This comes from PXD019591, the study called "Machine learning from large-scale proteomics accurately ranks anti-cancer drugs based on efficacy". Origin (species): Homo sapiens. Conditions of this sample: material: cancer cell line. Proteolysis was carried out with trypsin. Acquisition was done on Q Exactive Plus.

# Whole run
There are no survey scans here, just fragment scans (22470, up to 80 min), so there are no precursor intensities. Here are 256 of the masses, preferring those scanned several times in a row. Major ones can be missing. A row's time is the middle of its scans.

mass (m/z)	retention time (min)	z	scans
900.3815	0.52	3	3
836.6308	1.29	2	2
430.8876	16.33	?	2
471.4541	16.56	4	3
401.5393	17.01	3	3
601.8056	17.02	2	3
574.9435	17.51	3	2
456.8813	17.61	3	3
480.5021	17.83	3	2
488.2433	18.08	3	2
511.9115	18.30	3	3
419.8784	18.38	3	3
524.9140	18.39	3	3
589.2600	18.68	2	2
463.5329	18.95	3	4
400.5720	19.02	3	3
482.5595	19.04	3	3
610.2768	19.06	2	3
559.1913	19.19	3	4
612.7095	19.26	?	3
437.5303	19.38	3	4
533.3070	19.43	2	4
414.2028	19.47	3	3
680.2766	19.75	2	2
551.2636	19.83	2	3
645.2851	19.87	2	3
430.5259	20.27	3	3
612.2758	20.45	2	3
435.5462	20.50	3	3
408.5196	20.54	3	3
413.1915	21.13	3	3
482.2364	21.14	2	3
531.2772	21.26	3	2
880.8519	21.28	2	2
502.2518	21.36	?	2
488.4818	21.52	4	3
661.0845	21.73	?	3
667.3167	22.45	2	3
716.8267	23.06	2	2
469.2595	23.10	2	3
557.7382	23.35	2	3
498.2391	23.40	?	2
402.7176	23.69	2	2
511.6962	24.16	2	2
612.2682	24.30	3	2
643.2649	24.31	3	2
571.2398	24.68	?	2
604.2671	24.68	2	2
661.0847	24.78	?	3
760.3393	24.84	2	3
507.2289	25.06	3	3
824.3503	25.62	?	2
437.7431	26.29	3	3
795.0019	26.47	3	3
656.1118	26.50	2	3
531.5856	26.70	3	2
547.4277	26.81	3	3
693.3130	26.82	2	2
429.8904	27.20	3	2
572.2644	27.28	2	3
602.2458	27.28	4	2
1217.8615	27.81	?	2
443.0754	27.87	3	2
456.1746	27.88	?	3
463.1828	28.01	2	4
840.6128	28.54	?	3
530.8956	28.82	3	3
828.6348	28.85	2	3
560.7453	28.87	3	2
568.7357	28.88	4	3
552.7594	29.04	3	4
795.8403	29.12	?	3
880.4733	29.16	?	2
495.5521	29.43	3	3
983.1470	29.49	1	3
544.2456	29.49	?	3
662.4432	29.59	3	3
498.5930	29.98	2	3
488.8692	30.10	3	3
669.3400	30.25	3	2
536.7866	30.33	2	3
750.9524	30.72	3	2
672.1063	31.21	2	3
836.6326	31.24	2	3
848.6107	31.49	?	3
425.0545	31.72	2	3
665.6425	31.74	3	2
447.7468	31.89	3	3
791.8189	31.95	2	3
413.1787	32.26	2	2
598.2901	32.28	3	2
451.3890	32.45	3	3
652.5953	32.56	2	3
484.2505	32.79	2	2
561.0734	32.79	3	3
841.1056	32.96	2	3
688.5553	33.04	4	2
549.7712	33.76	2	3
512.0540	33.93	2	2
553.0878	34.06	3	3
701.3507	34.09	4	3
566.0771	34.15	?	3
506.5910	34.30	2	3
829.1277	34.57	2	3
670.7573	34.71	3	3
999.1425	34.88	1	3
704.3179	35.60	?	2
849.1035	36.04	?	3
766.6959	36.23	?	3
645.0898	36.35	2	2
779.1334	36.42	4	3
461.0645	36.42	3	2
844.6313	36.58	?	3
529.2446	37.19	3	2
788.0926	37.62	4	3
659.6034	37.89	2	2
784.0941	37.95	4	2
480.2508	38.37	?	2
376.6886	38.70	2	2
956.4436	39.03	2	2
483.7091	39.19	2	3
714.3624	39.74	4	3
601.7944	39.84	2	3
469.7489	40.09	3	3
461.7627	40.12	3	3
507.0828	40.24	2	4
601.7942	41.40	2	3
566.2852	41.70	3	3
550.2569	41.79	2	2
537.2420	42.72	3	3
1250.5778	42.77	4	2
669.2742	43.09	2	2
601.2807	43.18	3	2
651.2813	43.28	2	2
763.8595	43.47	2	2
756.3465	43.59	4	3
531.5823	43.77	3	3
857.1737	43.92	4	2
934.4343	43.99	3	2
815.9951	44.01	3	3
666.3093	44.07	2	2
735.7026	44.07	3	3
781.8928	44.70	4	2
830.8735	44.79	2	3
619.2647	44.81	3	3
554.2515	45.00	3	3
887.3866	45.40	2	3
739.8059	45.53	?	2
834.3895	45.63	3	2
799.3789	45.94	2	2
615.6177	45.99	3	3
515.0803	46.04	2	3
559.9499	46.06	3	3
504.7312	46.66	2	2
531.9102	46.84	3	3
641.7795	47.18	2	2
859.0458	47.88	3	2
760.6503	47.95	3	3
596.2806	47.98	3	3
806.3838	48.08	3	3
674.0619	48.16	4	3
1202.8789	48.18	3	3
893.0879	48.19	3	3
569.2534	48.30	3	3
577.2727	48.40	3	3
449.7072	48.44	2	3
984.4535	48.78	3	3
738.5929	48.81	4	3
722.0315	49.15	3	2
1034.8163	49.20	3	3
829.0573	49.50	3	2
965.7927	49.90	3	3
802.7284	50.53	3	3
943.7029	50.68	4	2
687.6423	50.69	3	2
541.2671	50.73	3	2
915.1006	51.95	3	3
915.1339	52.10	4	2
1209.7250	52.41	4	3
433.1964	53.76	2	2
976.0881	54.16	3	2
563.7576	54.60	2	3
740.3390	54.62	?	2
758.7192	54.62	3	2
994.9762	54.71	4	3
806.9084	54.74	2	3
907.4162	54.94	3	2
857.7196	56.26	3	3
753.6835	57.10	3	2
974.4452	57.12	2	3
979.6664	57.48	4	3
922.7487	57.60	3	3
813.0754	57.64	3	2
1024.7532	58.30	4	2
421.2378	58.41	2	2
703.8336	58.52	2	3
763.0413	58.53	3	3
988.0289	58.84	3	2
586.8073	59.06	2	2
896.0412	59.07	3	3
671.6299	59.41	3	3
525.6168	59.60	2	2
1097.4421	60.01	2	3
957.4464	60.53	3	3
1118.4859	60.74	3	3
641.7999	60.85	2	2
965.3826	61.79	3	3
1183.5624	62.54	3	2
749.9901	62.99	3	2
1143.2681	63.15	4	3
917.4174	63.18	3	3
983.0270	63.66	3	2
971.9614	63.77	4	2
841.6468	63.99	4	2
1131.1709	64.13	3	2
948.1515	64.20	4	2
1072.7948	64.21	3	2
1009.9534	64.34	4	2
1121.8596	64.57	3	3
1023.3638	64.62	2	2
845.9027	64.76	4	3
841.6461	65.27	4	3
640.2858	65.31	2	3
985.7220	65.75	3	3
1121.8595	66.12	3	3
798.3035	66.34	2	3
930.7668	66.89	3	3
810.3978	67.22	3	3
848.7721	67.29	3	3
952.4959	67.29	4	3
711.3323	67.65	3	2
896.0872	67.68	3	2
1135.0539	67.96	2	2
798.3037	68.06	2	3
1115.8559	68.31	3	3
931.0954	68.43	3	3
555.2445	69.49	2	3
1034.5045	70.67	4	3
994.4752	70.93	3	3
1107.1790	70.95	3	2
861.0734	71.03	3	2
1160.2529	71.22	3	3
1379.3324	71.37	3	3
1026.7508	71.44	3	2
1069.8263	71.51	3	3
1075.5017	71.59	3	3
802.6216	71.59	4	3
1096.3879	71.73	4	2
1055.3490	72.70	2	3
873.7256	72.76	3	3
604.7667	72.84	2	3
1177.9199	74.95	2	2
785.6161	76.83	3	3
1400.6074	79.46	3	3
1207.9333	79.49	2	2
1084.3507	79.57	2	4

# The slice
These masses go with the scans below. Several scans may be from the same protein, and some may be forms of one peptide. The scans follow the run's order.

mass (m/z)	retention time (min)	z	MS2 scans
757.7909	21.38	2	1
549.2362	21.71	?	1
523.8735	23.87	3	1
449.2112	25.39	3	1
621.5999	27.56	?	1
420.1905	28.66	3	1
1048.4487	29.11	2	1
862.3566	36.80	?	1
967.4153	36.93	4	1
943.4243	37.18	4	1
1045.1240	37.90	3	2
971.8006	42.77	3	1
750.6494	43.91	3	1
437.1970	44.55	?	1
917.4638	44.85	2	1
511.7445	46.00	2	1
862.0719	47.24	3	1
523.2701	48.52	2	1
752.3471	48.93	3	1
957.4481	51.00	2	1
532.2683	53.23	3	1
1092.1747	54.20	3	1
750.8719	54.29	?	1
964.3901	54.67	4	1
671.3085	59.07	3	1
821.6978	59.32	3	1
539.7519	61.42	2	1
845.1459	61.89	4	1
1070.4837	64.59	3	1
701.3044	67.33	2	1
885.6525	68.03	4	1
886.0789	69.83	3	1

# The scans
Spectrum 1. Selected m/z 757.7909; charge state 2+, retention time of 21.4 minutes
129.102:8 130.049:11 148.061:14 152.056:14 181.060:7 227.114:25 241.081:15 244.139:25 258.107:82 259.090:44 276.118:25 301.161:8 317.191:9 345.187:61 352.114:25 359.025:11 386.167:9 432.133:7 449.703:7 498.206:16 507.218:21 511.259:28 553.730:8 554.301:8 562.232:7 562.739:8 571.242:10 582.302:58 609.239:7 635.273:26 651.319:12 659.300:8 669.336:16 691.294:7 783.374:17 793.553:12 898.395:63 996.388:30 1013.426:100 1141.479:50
Peak identities: 148.061 (y(1)), 276.118 (y(2)), 244.139 (b(2)), 345.187 (b(3)), 609.239 (b(5)), 996.388 (b(9)), 130.049 (y(1)-H2O), 258.107 (y(2)-H2O), 259.090 (y(2)-NH3), 386.167 (y(3)-H2O), 227.114 (b(2)-NH3), 511.259 (b(5)-H3PO4), 582.302 (b(6)-H3PO4), 669.336 (b(7)-H3PO4), 783.374 (b(8)-H3PO4), 898.395 (b(9)-H3PO4), 449.703 (b(9)-H3PO4^2), 1013.426 (b(10)-H3PO4), 507.218 (b(10)-H3PO4^2), 1141.479 (b(11)-H3PO4), 571.242 (b(11)-H3PO4^2), 635.273 (b(12)-H3PO4^2), 317.191 (a(3)), 432.133 (int. SNDD)
ID: SRTPS(ph)ASNDDQQE [90%]; alternatively SRT(ph)PSASNDDQQE [5%]

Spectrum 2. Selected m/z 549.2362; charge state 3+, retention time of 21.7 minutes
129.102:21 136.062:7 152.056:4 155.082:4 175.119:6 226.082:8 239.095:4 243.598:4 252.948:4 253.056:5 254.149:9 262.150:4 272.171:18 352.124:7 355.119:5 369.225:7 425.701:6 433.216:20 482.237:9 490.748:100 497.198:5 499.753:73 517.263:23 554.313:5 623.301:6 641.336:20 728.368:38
Peak identities: 175.119 (y(1)), 272.171 (y(2)), 369.225 (y(3)), 641.336 (y(6)), 728.368 (y(7)), 433.216 (y(8)^2), 517.263 (y(10)^2), 623.301 (y(12)-H3PO4^2)
ID: SSQET(ph)PAHSSGQPPR [90%]

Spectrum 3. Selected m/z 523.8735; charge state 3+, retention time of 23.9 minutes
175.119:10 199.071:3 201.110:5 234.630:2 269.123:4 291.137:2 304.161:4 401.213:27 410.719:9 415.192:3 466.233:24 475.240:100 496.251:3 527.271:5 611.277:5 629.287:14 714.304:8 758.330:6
Peak identities: 175.119 (y(1)), 304.161 (y(2)), 401.213 (y(3)), 201.110 (y(3)^2), 415.192 (b(3)), 629.287 (b(5)), 758.330 (b(6)), 714.304 (y(6)-H3PO4), 269.123 (b(2)-NH3), 496.251 (b(4)-H2O), 611.277 (b(5)-H2O)
ID: EREVDEDS(ph)EPER [99%]

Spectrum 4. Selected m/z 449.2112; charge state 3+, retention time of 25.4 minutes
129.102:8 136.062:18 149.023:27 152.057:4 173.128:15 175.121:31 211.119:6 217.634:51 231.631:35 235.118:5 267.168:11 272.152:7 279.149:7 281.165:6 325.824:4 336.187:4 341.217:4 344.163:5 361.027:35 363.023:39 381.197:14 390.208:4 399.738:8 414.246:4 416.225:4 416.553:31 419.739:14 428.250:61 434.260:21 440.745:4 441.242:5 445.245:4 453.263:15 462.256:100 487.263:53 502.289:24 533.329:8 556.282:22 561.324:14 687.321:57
Peak identities: 175.121 (y(1)), 390.208 (y(3)), 487.263 (y(4)), 462.256 (b(4)), 231.631 (b(4)^2), 561.324 (b(5)), 281.165 (b(5)^2), 556.282 (y(5)-H3PO4), 687.321 (y(6)-H3PO4), 344.163 (y(6)-H3PO4^2), 211.119 (b(2)-NH3), 381.197 (b(7)-H3PO4^2), 434.260 (a(4)), 533.329 (a(5)), 416.553 (p-H3PO4^3), 235.118 (int. PH)
ID: ARPHVMS(ph)PTNR [99%]

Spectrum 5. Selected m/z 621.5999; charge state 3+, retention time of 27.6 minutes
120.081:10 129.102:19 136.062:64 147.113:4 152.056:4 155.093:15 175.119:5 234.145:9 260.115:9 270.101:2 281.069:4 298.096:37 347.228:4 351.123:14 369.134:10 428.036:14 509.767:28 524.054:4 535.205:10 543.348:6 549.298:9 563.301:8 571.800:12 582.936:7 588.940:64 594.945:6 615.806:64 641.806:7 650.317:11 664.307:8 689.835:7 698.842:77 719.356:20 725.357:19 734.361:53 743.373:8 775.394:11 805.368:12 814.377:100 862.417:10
Peak identities: 175.119 (y(1)), 549.298 (y(5)), 775.394 (y(7)), 862.417 (y(8)), 509.767 (y(9)^2), 615.806 (y(11)^2), 298.096 (b(2)), 369.134 (b(3)), 650.317 (y(12)-H3PO4^2), 698.842 (y(13)-H3PO4^2), 734.361 (y(14)-H3PO4^2), 814.377 (y(15)-H3PO4^2), 351.123 (b(3)-H2O), 535.205 (b(5)-H3PO4), 270.101 (a(2)), 588.940 (p-H3PO4^3)
ID: HC(cam)APS(ph)PDRSPELSSSR [99%]

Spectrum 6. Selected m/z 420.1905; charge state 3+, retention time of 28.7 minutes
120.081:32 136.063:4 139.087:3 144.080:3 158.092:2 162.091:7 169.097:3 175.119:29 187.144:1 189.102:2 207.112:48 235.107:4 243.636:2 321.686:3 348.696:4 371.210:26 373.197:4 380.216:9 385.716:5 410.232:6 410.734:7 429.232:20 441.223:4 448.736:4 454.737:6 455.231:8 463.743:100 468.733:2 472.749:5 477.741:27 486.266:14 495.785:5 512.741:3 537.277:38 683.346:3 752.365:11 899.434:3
Peak identities: 175.119 (y(1)), 486.266 (y(4)), 243.636 (y(4)^2), 321.686 (y(5)^2), 385.716 (y(6)^2), 429.232 (y(7)^2), 235.107 (b(2)), 158.092 (y(1)-NH3), 463.743 (y(8)-H3PO4^2), 537.277 (y(9)-H3PO4^2), 207.112 (a(2)), 120.081 (immonium F)
ID: SFS(ph)SQRPVDR [98%]

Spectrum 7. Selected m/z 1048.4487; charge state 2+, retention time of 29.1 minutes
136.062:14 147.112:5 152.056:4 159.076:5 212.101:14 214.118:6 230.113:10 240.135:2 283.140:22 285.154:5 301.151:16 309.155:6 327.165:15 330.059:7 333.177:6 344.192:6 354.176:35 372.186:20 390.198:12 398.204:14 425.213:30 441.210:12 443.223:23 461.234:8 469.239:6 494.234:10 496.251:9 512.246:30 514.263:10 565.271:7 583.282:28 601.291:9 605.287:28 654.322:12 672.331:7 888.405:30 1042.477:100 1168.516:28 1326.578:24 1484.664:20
Peak identities: 147.112 (y(1)), 333.177 (y(3)), 390.198 (y(4)), 461.234 (y(5)), 605.287 (y(7)), 888.405 (y(10)), 1042.477 (y(12)), 230.113 (b(3)), 301.151 (b(4)), 372.186 (b(5)), 443.223 (b(6)), 514.263 (b(7)), 601.291 (b(8)), 672.331 (b(9)), 1168.516 (y(14)-H3PO4), 1326.578 (y(16)-H3PO4), 1484.664 (y(18)-H3PO4), 212.101 (b(3)-H2O), 283.140 (b(4)-H2O), 354.176 (b(5)-H2O), 425.213 (b(6)-H2O), 496.251 (b(7)-H2O), 583.282 (b(8)-H2O), 654.322 (b(9)-H2O), 344.192 (a(5)), 159.076 (int. AS), 214.118 (int. AAA), 285.154 (int. AAAA), 309.155 (int. PGPG)
ID: AASAAAASAASGS(ph)PGPGEGSAGGEK [90%]; alternatively AASAAAASAAS(ph)GSPGPGEGSAGGEK [5%]

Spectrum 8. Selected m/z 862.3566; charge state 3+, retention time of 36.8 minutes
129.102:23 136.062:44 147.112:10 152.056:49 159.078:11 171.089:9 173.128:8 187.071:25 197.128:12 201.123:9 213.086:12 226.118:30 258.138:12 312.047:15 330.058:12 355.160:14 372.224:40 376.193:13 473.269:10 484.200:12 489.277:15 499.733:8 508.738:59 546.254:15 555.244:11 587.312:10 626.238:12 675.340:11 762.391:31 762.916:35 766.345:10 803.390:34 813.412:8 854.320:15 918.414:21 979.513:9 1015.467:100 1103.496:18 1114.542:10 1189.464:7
Peak identities: 376.193 (y(3)), 489.277 (y(4)), 675.340 (y(6)), 766.345 (b(7)), 508.738 (y(10)-H3PO4^2), 1103.496 (y(11)-H3PO4)
ID: HALQNSDC(cam)TELDSGSQS(ph)GELSNR [60%]; alternatively HALQNSDC(cam)TELDSGS(ph)QSGELSNR [25%]; alternatively HALQNSDC(cam)TELDS(ph)GSQSGELSNR [5%]

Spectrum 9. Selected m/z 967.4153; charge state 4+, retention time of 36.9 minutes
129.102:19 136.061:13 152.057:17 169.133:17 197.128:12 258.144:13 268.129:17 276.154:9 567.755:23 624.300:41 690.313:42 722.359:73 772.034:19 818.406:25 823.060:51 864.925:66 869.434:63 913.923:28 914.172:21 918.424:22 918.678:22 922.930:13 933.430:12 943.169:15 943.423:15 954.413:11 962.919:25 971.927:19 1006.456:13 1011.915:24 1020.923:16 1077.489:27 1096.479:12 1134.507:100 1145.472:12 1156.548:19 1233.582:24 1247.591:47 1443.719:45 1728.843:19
Peak identities: 276.154 (y(2)), 690.313 (y(6)), 818.406 (y(7)), 933.430 (y(8)), 1077.489 (y(10)), 1134.507 (y(11)), 567.755 (y(11)^2), 1247.591 (y(12)), 624.300 (y(12)^2), 1443.719 (y(14)), 722.359 (y(14)^2), 1728.843 (y(17)), 864.925 (y(17)^2), 1096.479 (b(9)), 129.102 (y(1)-H2O), 258.144 (y(2)-H2O), 1020.923 (b(20)-H3PO4^2), 962.919 (p-H2O^4), 169.133 (int. PV-CO), 197.128 (int. PV)
ID: KTSIKS(ph)HM(ox)SGS(ph)PGPGGS(ph)NTAPSTPVIGGSDKPGMEEK [10%]; alternatively KTS(ph)IKSHM(ox)SGS(ph)PGPGGS(ph)NTAPSTPVIGGSDKPGMEEK [10%]; alternatively KTSIKSHM(ox)S(ph)GS(ph)PGPGGS(ph)NTAPSTPVIGGSDKPGMEEK [10%]; alternatively KTSIKS(ph)HM(ox)S(ph)GS(ph)PGPGGSNTAPSTPVIGGSDKPGMEEK [5%]

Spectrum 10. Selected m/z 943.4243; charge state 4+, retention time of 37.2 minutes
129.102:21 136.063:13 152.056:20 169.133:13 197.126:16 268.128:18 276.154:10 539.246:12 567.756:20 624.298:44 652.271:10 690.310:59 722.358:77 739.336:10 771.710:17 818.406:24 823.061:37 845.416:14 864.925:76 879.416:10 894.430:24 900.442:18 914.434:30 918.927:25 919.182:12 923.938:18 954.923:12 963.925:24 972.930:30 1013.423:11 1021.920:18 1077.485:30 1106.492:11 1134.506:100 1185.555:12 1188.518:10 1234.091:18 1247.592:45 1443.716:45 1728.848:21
Peak identities: 276.154 (y(2)), 690.310 (y(6)), 818.406 (y(7)), 1077.485 (y(10)), 539.246 (y(10)^2), 1134.506 (y(11)), 567.756 (y(11)^2), 1247.592 (y(12)), 624.298 (y(12)^2), 1443.716 (y(14)), 722.358 (y(14)^2), 1728.848 (y(17)), 864.925 (y(17)^2), 900.442 (y(18)^2), 771.710 (y(24)^3), 1185.555 (y(25)^2), 1234.091 (y(26)^2), 823.061 (y(26)^3), 1021.920 (b(20)^2), 129.102 (y(1)-H2O), 972.930 (b(20)-H3PO4^2), 918.927 (p-H3PO4^4), 169.133 (int. PV-CO), 197.126 (int. PV), 919.182 (p-H3PO4^4 isotope)
ID: KTSIKS(ph)HMSGS(ph)PGPGGSNTAPSTPVIGGSDKPGMEEK [20%]; alternatively KTSIKSHMS(ph)GS(ph)PGPGGSNTAPSTPVIGGSDKPGMEEK [15%]; alternatively KTS(ph)IKSHMSGS(ph)PGPGGSNTAPSTPVIGGSDKPGMEEK [15%]; alternatively KT(ph)SIKSHMSGS(ph)PGPGGSNTAPSTPVIGGSDKPGMEEK [10%]

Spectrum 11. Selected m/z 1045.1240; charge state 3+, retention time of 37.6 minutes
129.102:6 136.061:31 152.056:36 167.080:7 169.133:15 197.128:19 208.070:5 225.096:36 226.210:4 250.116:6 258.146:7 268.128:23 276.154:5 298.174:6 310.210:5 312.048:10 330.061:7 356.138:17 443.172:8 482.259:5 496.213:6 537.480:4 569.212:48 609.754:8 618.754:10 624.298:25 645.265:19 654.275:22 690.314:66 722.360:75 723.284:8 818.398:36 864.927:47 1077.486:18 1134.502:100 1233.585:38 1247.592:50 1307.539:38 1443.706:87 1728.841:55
Peak identities: 276.154 (y(2)), 690.314 (y(6)), 818.398 (y(7)), 1077.486 (y(10)), 1134.502 (y(11)), 1247.592 (y(12)), 624.298 (y(12)^2), 1443.706 (y(14)), 722.360 (y(14)^2), 1728.841 (y(17)), 864.927 (y(17)^2), 225.096 (b(2)), 356.138 (b(3)), 443.172 (b(4)), 129.102 (y(1)-H2O), 258.146 (y(2)-H2O), 569.212 (b(6)-H3PO4), 723.284 (b(8)-H3PO4), 618.754 (b(14)-H3PO4^2), 1307.539 (b(15)-H3PO4), 654.275 (b(15)-H3PO4^2), 169.133 (int. PV-CO), 197.128 (int. PV), 298.174 (int. TPV), 310.210 (int. PVI), 482.259 (int. PSTPV)
ID: SHMSGS(ph)PGPGGSNTAPSTPVIGGSDKPGMEEK [80%]

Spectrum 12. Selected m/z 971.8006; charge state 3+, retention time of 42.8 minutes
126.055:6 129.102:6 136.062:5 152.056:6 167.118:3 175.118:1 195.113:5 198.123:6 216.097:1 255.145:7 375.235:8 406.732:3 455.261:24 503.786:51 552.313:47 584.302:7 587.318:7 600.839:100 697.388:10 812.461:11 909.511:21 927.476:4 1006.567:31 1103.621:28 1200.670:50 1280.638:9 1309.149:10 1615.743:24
Peak identities: 175.118 (y(1)), 375.235 (y(3)), 587.318 (y(5)), 812.461 (y(7)), 406.732 (y(7)^2), 909.511 (y(8)), 455.261 (y(8)^2), 1006.567 (y(9)), 503.786 (y(9)^2), 1103.621 (y(10)), 552.313 (y(10)^2), 1200.670 (y(11)), 600.839 (y(11)^2), 198.123 (b(2)-H3PO4), 255.145 (b(3)-H3PO4), 584.302 (b(6)-H3PO4), 697.388 (b(7)-H3PO4), 927.476 (b(9)-H3PO4), 1615.743 (b(16)-H3PO4), 167.118 (int. PP-CO), 195.113 (int. PP), 216.097 (int. SQ)
ID: S(ph)KGSLEITESQSADAEPPPPPKPDLSR [75%]; alternatively SKGS(ph)LEITESQSADAEPPPPPKPDLSR [20%]

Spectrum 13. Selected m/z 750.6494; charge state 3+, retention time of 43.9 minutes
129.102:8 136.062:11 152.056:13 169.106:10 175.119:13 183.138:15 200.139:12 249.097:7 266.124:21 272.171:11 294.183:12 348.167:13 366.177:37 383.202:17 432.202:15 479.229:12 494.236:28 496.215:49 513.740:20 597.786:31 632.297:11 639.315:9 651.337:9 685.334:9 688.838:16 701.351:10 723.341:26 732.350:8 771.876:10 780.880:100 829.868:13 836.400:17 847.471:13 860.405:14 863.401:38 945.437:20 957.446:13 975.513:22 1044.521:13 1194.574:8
Peak identities: 175.119 (y(1)), 723.341 (y(6)), 860.405 (y(7)), 957.446 (y(8)), 479.229 (y(8)^2), 366.177 (b(3)), 494.236 (b(4)), 513.740 (y(9)-H3PO4^2), 1194.574 (y(11)-H3PO4), 597.786 (y(11)-H3PO4^2), 829.868 (y(15)-H3PO4^2), 348.167 (b(3)-H2O)
ID: DLHQPSLS(ph)PAS(ph)PHSQGFER [75%]; alternatively DLHQPS(ph)LSPAS(ph)PHSQGFER [15%]

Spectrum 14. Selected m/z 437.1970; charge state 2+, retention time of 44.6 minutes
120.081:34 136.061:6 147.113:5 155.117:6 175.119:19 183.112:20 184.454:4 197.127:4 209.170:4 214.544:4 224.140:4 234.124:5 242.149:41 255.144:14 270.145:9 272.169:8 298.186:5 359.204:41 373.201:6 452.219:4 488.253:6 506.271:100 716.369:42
Peak identities: 175.119 (y(1)), 272.169 (y(2)), 359.204 (y(3)), 506.271 (y(4)), 255.144 (y(2)-NH3), 488.253 (y(4)-H2O), 270.145 (b(3)-H3PO4), 120.081 (immonium F)
ID: SS(ph)LFSPR [65%]; alternatively S(ph)SLFSPR [30%]

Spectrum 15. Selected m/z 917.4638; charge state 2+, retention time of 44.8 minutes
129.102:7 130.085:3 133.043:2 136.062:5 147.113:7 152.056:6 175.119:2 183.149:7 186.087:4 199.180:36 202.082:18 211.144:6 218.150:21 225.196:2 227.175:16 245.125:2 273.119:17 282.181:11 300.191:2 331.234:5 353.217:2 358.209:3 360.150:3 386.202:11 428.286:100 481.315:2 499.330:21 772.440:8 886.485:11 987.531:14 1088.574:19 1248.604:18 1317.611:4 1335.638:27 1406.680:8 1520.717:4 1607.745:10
Peak identities: 147.113 (y(1)), 218.150 (y(2)), 331.234 (y(3)), 428.286 (y(4)), 772.440 (y(7)), 886.485 (y(8)), 987.531 (y(9)), 1088.574 (y(10)), 1248.604 (y(11)), 1335.638 (y(12)), 1406.680 (y(13)), 1520.717 (y(14)), 1607.745 (y(15)), 227.175 (b(2)), 129.102 (y(1)-H2O), 130.085 (y(1)-NH3), 199.180 (a(2)), 183.149 (int. PL-CO), 186.087 (int. NA), 202.082 (int. SN), 211.144 (int. PL), 273.119 (int. SNA), 282.181 (int. LAP), 353.217 (int. APLA), 360.150 (int. SNAS), 386.202 (int. ISNA), 133.043 (immonium C(cam))
ID: IISNASC(cam)TTNC(cam)LAPLAK [99%]

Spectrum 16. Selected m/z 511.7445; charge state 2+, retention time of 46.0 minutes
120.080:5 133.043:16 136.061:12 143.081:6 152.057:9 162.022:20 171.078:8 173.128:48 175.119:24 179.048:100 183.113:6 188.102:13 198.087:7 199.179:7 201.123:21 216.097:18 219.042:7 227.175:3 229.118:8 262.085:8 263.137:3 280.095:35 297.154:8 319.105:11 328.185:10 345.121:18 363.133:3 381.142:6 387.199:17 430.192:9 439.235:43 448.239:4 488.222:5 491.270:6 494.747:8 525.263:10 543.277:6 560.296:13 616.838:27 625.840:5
Peak identities: 179.048 (y(1)), 280.095 (y(2)), 381.142 (y(3)), 216.097 (b(2)), 430.192 (b(4)), 543.277 (b(5)), 262.085 (y(2)-H2O), 363.133 (y(3)-H2O), 198.087 (b(2)-H2O), 297.154 (b(3)-H2O), 525.263 (b(5)-H2O), 188.102 (a(2)), 328.185 (int. VDL), 133.043 (immonium C(cam))
ID: NTVDLVTTC(cam) [99%]

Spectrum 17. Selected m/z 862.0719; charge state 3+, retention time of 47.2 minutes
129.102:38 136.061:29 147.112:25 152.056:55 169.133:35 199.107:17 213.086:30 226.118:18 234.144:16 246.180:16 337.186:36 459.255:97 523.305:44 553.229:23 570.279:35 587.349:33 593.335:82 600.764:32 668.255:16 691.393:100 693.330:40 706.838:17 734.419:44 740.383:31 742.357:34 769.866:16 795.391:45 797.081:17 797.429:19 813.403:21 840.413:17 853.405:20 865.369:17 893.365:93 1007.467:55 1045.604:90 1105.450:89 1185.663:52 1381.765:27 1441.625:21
Peak identities: 147.112 (y(1)), 234.144 (y(2)), 459.255 (y(4)), 587.349 (y(5)), 734.419 (y(6)), 1045.604 (y(9)), 523.305 (y(9)^2), 740.383 (y(13)^2), 668.255 (b(5)), 893.365 (b(7)), 1105.450 (b(9)), 553.229 (b(9)^2), 129.102 (y(1)-H2O), 1185.663 (y(11)-H3PO4), 593.335 (y(11)-H3PO4^2), 691.393 (y(13)-H3PO4^2), 797.429 (y(15)-H3PO4^2), 570.279 (b(5)-H3PO4), 795.391 (b(7)-H3PO4), 1007.467 (b(9)-H3PO4), 1441.625 (b(13)-H3PO4), 865.369 (a(7)), 199.107 (int. PT), 213.086 (int. PD), 226.118 (int. PQ)
ID: IAC(cam)RS(ph)PQPDPVGT(ph)PTIFKPQSK [90%]

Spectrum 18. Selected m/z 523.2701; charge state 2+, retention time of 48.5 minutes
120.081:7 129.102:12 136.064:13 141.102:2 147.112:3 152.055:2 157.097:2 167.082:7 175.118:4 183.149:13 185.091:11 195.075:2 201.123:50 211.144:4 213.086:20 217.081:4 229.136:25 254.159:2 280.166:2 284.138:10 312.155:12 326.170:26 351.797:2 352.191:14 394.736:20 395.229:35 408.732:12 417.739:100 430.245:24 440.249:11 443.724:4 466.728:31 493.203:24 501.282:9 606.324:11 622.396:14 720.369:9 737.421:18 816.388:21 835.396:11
Peak identities: 493.203 (y(4)), 720.369 (y(6)), 835.396 (y(7)), 466.728 (y(8)^2), 211.144 (b(2)), 326.170 (b(3)), 395.229 (y(4)-H3PO4), 622.396 (y(6)-H3PO4), 737.421 (y(7)-H3PO4), 417.739 (y(8)-H3PO4^2), 408.732 (b(8)-H3PO4^2), 183.149 (a(2)), 185.091 (int. PD-CO), 213.086 (int. PD), 312.155 (int. PDV), 440.249 (int. PDVK)
ID: LPDVKPS(ph)PI [95%]

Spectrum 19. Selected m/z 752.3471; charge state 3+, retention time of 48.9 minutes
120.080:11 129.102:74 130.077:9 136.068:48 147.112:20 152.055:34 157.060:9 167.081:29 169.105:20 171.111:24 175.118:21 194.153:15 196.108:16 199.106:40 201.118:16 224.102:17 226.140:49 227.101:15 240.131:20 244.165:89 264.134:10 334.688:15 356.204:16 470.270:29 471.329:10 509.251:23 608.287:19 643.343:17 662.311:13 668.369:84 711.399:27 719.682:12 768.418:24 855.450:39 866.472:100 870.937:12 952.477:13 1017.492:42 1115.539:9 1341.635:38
Peak identities: 147.112 (y(1)), 244.165 (y(2)), 711.399 (y(7)), 356.204 (y(7)^2), 768.418 (y(8)), 855.450 (y(9)), 1115.539 (y(11)), 1341.635 (y(13)), 870.937 (y(17)^2), 952.477 (y(18)^2), 129.102 (y(1)-H2O), 662.311 (y(13)-H2O^2), 157.060 (b(2)-H3PO4), 719.682 (p-H3PO4^3)
ID: SS(ph)PYGTLKPEEMSGPGLAEPK [65%]; alternatively S(ph)SPYGTLKPEEMSGPGLAEPK [30%]

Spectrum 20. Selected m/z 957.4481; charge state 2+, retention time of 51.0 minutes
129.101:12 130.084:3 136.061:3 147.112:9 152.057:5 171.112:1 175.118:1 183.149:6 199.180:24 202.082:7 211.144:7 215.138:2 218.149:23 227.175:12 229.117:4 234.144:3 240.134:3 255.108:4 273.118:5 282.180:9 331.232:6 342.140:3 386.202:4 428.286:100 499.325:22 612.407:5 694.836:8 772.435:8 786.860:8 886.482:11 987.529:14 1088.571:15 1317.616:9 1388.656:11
Against scan 15, this peptide measures about 79.97 Da heavier. Recurring here: that scan's y(1), y(2), y(3), y(4), y(7), y(8), y(9) and y(10).
Peak identities: 147.112 (y(1)), 218.149 (y(2)), 331.232 (y(3)), 428.286 (y(4)), 499.325 (y(5)), 612.407 (y(6)), 772.435 (y(7)), 886.482 (y(8)), 987.529 (y(9)), 1088.571 (y(10)), 227.175 (b(2)), 129.101 (y(1)-H2O), 130.084 (y(1)-NH3), 694.836 (y(13)-H3PO4^2), 199.180 (a(2)), 183.149 (int. PL-CO), 202.082 (int. SN), 211.144 (int. PL), 255.108 (int. SNA-H2O), 273.118 (int. SNA), 282.180 (int. LAP), 386.202 (int. ISNA)
ID: IISNAS(ph)C(cam)TTNC(cam)LAPLAK [98%]

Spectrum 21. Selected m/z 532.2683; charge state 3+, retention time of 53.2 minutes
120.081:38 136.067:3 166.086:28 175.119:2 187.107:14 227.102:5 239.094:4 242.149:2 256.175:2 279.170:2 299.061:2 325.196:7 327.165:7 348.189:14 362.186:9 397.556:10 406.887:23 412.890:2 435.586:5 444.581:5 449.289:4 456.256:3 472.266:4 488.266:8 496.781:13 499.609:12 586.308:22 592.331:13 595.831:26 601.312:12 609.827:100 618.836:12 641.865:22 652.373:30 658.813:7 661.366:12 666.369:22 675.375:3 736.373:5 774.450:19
Peak identities: 166.086 (y(1)), 279.170 (y(2)), 661.366 (y(5)), 774.450 (y(6)), 456.256 (y(7)^2), 256.175 (b(2)), 658.813 (b(11)^2), 120.081 (b(2)-NH3^2), 325.196 (b(3)-H3PO4), 472.266 (b(4)-H3PO4), 586.308 (b(6)-H3PO4), 362.186 (b(7)-H3PO4^2), 496.781 (b(9)-H3PO4^2), 609.827 (b(11)-H3PO4^2), 666.369 (b(12)-H3PO4^2), 499.609 (p-H3PO4^3), 227.102 (int. PE)
ID: RVS(ph)FGGHLRPELF [99%]

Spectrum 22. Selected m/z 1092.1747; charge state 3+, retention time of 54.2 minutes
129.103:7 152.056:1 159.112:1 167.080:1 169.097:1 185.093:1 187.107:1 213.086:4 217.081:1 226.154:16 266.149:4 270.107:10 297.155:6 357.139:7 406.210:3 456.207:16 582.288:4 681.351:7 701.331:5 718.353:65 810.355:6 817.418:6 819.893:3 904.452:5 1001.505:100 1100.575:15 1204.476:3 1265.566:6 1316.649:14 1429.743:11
Peak identities: 406.210 (y(4)), 718.353 (y(7)), 817.418 (y(8)), 904.452 (y(9)), 1001.505 (y(10)), 1100.575 (y(11)), 1316.649 (y(13)), 1429.743 (y(14)), 187.107 (b(2)), 456.207 (b(5)), 681.351 (b(7)), 129.103 (y(1)-H2O), 701.331 (y(7)-NH3), 169.097 (b(2)-H2O), 159.112 (a(2)), 167.080 (int. PS-H2O), 185.093 (int. PS), 213.086 (int. PD), 217.081 (int. SE), 226.154 (int. PK), 270.107 (int. GPD), 297.155 (int. PAQ), 357.139 (int. SGPD)
ID: VSGPDPKPGSNC(cam)S(ph)PAQSVLSEVPSVPTNGMAK [65%]; alternatively VSGPDPKPGS(ph)NC(cam)SPAQSVLSEVPSVPTNGMAK [15%]; alternatively VSGPDPKPGSNC(cam)SPAQS(ph)VLSEVPSVPTNGMAK [10%]

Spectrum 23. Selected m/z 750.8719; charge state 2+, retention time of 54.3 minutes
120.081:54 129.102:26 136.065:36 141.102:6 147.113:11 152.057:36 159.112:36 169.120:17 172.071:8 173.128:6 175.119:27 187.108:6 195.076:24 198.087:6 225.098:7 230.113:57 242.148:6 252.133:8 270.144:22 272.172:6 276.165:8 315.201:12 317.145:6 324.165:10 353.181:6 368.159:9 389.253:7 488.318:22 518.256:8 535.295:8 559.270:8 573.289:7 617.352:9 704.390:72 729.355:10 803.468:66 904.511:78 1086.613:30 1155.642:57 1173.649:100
Peak identities: 175.119 (y(1)), 276.165 (y(2)), 389.253 (y(3)), 488.318 (y(4)), 617.352 (y(5)), 704.390 (y(6)), 803.468 (y(7)), 904.511 (y(8)), 230.113 (b(2)), 317.145 (b(3)), 1086.613 (y(10)-H3PO4), 1173.649 (y(11)-H3PO4), 159.112 (int. VS-CO), 187.108 (int. VS)
ID: TQSS(ph)LTVSEVLTR [98%]

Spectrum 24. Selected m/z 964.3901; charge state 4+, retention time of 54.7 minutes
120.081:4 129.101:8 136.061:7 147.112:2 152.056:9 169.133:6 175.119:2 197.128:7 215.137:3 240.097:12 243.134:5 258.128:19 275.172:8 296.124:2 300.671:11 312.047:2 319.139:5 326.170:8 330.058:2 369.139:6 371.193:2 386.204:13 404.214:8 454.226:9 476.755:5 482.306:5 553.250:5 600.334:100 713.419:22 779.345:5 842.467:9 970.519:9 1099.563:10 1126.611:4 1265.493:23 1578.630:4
Peak identities: 147.112 (y(1)), 275.172 (y(2)), 404.214 (y(3)), 600.334 (y(5)), 300.671 (y(5)^2), 713.419 (y(6)), 842.467 (y(7)), 970.519 (y(8)), 1099.563 (y(9)), 319.139 (b(3)), 553.250 (b(5)), 779.345 (b(7)), 1265.493 (b(11)), 1578.630 (b(14)), 129.101 (y(1)-H2O), 386.204 (y(3)-H2O), 476.755 (y(8)-H2O^2), 169.133 (int. PV-CO), 197.128 (int. PV), 215.137 (int. EI-CO), 243.134 (int. EI), 326.170 (int. PVE), 371.193 (int. IEQ), 454.226 (int. PVEQ), 120.081 (immonium F)
ID: NGFPHPEPDC(cam)NPSEAAS(ph)EESNS(ph)EIEQEIPVEQK [25%]; alternatively NGFPHPEPDC(cam)NPSEAASEES(ph)NS(ph)EIEQEIPVEQK [25%]; alternatively NGFPHPEPDC(cam)NPSEAAS(ph)EES(ph)NSEIEQEIPVEQK [25%]

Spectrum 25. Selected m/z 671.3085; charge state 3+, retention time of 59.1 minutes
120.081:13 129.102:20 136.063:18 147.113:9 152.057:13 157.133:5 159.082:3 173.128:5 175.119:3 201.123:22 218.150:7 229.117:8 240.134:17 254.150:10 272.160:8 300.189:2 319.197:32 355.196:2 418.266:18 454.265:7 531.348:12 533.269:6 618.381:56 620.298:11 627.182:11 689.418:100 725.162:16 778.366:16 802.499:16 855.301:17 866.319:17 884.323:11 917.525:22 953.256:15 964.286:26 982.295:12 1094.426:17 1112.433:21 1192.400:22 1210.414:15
Peak identities: 147.113 (y(1)), 218.150 (y(2)), 319.197 (y(3)), 418.266 (y(4)), 531.348 (y(5)), 618.381 (y(6)), 689.418 (y(7)), 802.499 (y(8)), 917.525 (y(9)), 355.196 (b(3)), 982.295 (b(8)), 1210.414 (b(10)), 129.102 (y(1)-H2O), 201.123 (y(2)-NH3), 240.134 (b(2)-H2O), 884.323 (b(8)-H3PO4), 964.286 (b(8)-H2O), 1112.433 (b(10)-H3PO4), 1192.400 (b(10)-H2O), 229.117 (int. DL), 254.150 (int. IAS-H2O), 272.160 (int. IAS), 300.189 (int. SLV), 725.162 (int. PDS(ph)DDD)
ID: EKPDS(ph)DDDLDIASLVTAK [99%]

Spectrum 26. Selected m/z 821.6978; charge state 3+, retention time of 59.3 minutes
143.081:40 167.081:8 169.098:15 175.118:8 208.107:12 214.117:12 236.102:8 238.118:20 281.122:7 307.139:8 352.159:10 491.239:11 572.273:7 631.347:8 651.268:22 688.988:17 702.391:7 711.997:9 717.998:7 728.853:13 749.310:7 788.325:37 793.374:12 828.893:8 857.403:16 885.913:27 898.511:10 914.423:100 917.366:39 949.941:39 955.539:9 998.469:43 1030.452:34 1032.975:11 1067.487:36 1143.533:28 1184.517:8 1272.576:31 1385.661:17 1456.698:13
Peak identities: 175.118 (y(1)), 491.239 (y(4)), 651.268 (y(5)), 788.325 (y(6)), 917.366 (y(7)), 1030.452 (y(8)), 1143.533 (y(9)), 572.273 (y(9)^2), 1272.576 (y(10)), 1385.661 (y(11)), 1456.698 (y(12)), 728.853 (y(12)^2), 793.374 (y(13)^2), 828.893 (y(14)^2), 857.403 (y(15)^2), 885.913 (y(16)^2), 914.423 (y(17)^2), 949.941 (y(18)^2), 998.469 (y(19)^2), 143.081 (b(2)), 214.117 (b(3)), 1032.975 (y(20)-H3PO4^2), 169.098 (int. PA)
ID: AAASS(ph)PAGGGAEALELLEHC(cam)GVC(cam)R [95%]

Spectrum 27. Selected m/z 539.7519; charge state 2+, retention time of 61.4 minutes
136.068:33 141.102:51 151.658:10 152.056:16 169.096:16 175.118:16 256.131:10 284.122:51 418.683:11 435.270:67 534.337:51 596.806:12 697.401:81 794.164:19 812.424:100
Peak identities: 175.118 (y(1)), 435.270 (y(3)), 534.337 (y(4)), 697.401 (y(5)), 812.424 (y(6)), 169.096 (b(2)-H3PO4), 284.122 (b(3)-H3PO4)
ID: S(ph)VDYVLFR [99%]

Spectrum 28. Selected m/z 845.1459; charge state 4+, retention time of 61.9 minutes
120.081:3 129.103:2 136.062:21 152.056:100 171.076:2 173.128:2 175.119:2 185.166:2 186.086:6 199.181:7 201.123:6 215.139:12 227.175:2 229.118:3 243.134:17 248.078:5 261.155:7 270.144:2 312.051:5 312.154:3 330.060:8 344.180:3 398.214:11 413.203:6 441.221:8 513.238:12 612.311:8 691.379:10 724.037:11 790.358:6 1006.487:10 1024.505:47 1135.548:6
Peak identities: 261.155 (y(2)), 398.214 (y(3)), 513.238 (y(4)), 612.311 (y(5)), 1024.505 (y(9)), 243.134 (b(2)), 344.180 (b(3)), 129.103 (y(1)-H2O), 1006.487 (y(9)-H2O), 790.358 (y(14)-H3PO4^2), 413.203 (b(4)-H2O), 215.139 (a(2)), 173.128 (int. SI-CO), 186.086 (int. GQ), 199.181 (int. II-CO), 201.123 (int. SI), 227.175 (int. II), 229.118 (int. ID)
ID: IETSIGQSTVIIDLTEDS(ph)NEQPDSLVDHNK [45%]; alternatively IETS(ph)IGQSTVIIDLTEDSNEQPDSLVDHNK [15%]; alternatively IETSIGQS(ph)TVIIDLTEDSNEQPDSLVDHNK [10%]; alternatively IETSIGQSTVIIDLT(ph)EDSNEQPDSLVDHNK [5%]

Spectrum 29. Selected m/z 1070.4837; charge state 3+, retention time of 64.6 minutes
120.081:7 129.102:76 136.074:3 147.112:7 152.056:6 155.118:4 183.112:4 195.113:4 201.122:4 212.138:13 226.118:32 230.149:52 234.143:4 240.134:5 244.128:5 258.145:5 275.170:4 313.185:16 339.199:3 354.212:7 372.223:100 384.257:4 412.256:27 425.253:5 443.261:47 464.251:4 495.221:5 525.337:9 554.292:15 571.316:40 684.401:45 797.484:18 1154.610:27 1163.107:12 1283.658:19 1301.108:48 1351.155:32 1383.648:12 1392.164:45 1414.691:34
Peak identities: 147.112 (y(1)), 275.170 (y(2)), 372.223 (y(3)), 443.261 (y(4)), 571.316 (y(5)), 684.401 (y(6)), 797.484 (y(7)), 1154.610 (y(10)), 1283.658 (y(11)), 1414.691 (y(12)), 230.149 (b(2)), 129.102 (y(1)-H2O), 258.145 (y(2)-NH3), 354.212 (y(3)-H2O), 554.292 (y(5)-NH3), 1351.155 (y(23)-H3PO4^2), 212.138 (b(2)-H2O), 313.185 (b(3)-H3PO4), 412.256 (b(4)-H3PO4), 525.337 (b(5)-H3PO4), 226.118 (int. PQ), 244.128 (int. DK), 120.081 (immonium F)
ID: TKT(ph)VLS(ph)LFDEEEDKMEDQNIIQAPQK [85%]; alternatively T(ph)KTVLS(ph)LFDEEEDKMEDQNIIQAPQK [15%]

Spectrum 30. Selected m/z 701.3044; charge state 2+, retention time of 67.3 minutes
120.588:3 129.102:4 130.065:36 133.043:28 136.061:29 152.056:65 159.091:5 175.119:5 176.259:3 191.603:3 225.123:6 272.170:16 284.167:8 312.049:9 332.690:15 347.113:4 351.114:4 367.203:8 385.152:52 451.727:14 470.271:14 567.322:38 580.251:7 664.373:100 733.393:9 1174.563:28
Peak identities: nothing assigned
ID: unknown

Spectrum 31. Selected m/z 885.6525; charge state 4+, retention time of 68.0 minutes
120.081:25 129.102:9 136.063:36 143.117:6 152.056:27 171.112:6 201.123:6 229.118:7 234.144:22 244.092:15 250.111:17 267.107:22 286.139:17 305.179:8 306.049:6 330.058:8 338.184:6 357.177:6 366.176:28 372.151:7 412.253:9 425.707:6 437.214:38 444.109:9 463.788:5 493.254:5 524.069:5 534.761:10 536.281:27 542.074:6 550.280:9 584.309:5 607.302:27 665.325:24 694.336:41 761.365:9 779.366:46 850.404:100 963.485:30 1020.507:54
Peak identities: 234.144 (y(2)), 305.179 (y(3)), 493.254 (y(5)), 550.280 (y(6)), 607.302 (y(7)), 694.336 (y(8)), 267.107 (b(2)), 366.176 (b(3)), 437.214 (b(4)), 536.281 (b(5)), 665.325 (b(6)), 779.366 (b(7)), 850.404 (b(8)), 425.707 (b(8)^2), 963.485 (b(9)), 1020.507 (b(10)), 129.102 (y(1)-H2O), 761.365 (b(7)-H2O), 338.184 (a(3)), 143.117 (int. VA-CO), 171.112 (int. VA), 201.123 (int. VE-CO), 229.118 (int. VE), 244.092 (int. EN), 286.139 (int. GLD), 357.177 (int. LDQ), 372.151 (int. DQQ), 120.081 (immonium F)
ID: (ac)-SHVAVENALGLDQQFAGLDLNS(ph)SDNQSGGSTASK [45%]; alternatively (ac)-SHVAVENALGLDQQFAGLDLNSS(ph)DNQSGGSTASK [45%]

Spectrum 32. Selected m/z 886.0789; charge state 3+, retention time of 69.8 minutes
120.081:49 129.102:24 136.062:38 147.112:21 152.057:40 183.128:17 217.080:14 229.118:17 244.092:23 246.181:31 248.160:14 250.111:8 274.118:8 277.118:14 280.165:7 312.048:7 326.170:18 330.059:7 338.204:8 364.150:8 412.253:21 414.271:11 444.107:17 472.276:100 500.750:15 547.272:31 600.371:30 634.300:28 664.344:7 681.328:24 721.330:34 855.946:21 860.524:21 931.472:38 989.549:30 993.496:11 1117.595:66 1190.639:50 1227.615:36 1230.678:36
Peak identities: 147.112 (y(1)), 246.181 (y(2)), 472.276 (y(4)), 600.371 (y(5)), 860.524 (y(7)), 1190.639 (y(10)), 229.118 (b(2)), 129.102 (y(1)-H2O), 993.496 (y(17)-H3PO4^2), 326.170 (int. PEV), 364.150 (int. SEF), 120.081 (immonium F)
ID: IDQSEFEGFS(ph)FVNSEFLKPEVK [75%]; alternatively IDQS(ph)EFEGFSFVNSEFLKPEVK [15%]

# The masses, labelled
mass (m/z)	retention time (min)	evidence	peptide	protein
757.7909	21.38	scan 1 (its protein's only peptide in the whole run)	SRTPS(ph)ASNDDQQE (site uncertain)	SGTA (rests on one peptide)
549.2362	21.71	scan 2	SSQET(ph)PAHSSGQPPR	SMARCAL1
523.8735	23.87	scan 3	EREVDEDS(ph)EPER	USP39
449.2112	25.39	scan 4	ARPHVMS(ph)PTNR	RERE
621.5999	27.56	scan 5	HC(cam)APS(ph)PDRSPELSSSR	RBM15
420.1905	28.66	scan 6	SFS(ph)SQRPVDR	PRRC2C
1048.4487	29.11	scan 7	AASAAAASAASGS(ph)PGPGEGSAGGEK (site uncertain)	TRIM28
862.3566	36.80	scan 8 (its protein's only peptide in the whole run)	HALQNSDC(cam)TELDSGSQS(ph)GELSNR (site uncertain)	CARD19 (rests on one peptide)
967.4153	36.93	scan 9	KTSIKS(ph)HM(ox)SGS(ph)PGPGGS(ph)NTAPSTPVIGGSDKPGMEEK (only a guess)	ESYT2, if the peptide is right
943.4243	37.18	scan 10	KTSIKS(ph)HMSGS(ph)PGPGGSNTAPSTPVIGGSDKPGMEEK (only a guess)	ESYT2, if the peptide is right
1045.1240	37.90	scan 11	SHMSGS(ph)PGPGGSNTAPSTPVIGGSDKPGMEEK (uncertain)	ESYT2, if the peptide is right
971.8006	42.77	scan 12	S(ph)KGSLEITESQSADAEPPPPPKPDLSR (site uncertain)	ZDHHC5
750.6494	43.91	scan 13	DLHQPSLS(ph)PAS(ph)PHSQGFER (site uncertain)	OSBPL8
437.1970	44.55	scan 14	SS(ph)LFSPR (site uncertain)	MICAL3
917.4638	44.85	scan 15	IISNASC(cam)TTNC(cam)LAPLAK	GAPDH
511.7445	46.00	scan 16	NTVDLVTTC(cam)	PPP6R3
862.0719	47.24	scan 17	IAC(cam)RS(ph)PQPDPVGT(ph)PTIFKPQSK	MKI67
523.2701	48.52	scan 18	LPDVKPS(ph)PI	BCLAF3
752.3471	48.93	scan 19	SS(ph)PYGTLKPEEMSGPGLAEPK (site uncertain)	PRRC2B
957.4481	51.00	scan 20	IISNAS(ph)C(cam)TTNC(cam)LAPLAK	GAPDH
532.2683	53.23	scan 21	RVS(ph)FGGHLRPELF	MKI67
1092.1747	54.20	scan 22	VSGPDPKPGSNC(cam)S(ph)PAQSVLSEVPSVPTNGMAK (site uncertain)	UBA1
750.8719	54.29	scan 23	TQSS(ph)LTVSEVLTR	LUZP1
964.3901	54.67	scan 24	NGFPHPEPDC(cam)NPSEAAS(ph)EESNS(ph)EIEQEIPVEQK (only a guess)	DDX21, if the peptide is right
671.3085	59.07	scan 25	EKPDS(ph)DDDLDIASLVTAK	LUZP1
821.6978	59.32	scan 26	AAASS(ph)PAGGGAEALELLEHC(cam)GVC(cam)R	TRIM28
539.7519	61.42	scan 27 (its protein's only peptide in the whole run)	S(ph)VDYVLFR	ENTREP3 (rests on one peptide)
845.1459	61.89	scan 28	IETSIGQSTVIIDLTEDS(ph)NEQPDSLVDHNK (only a guess)	CHAF1A, if the peptide is right
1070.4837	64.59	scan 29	TKT(ph)VLS(ph)LFDEEEDKMEDQNIIQAPQK (site uncertain)	WASHC2C (or a close relative)
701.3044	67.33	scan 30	unlabelled	-
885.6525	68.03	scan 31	(ac)-SHVAVENALGLDQQFAGLDLNS(ph)SDNQSGGSTASK (site uncertain)	DDX3X
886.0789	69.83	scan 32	IDQSEFEGFS(ph)FVNSEFLKPEVK (site uncertain)	PRKCB

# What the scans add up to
- Scans 7 and 26: 2 peptides of Transcription intermediary factor 1-beta (TRIM28, Q13263). These scans cover residues 7-31 and 46-69 of its 835 residues.
- Scans 17 and 21: 2 peptides of Proliferation marker protein Ki-67 (MKI67, P46013). These scans cover residues 505-517 and 2219-2240 of its 3256 residues.
- Scans 23 and 25: 2 peptides of Leucine zipper protein 1 (LUZP1, Q86V48). These scans cover residues 655-672 and 993-1005 of its 1076 residues.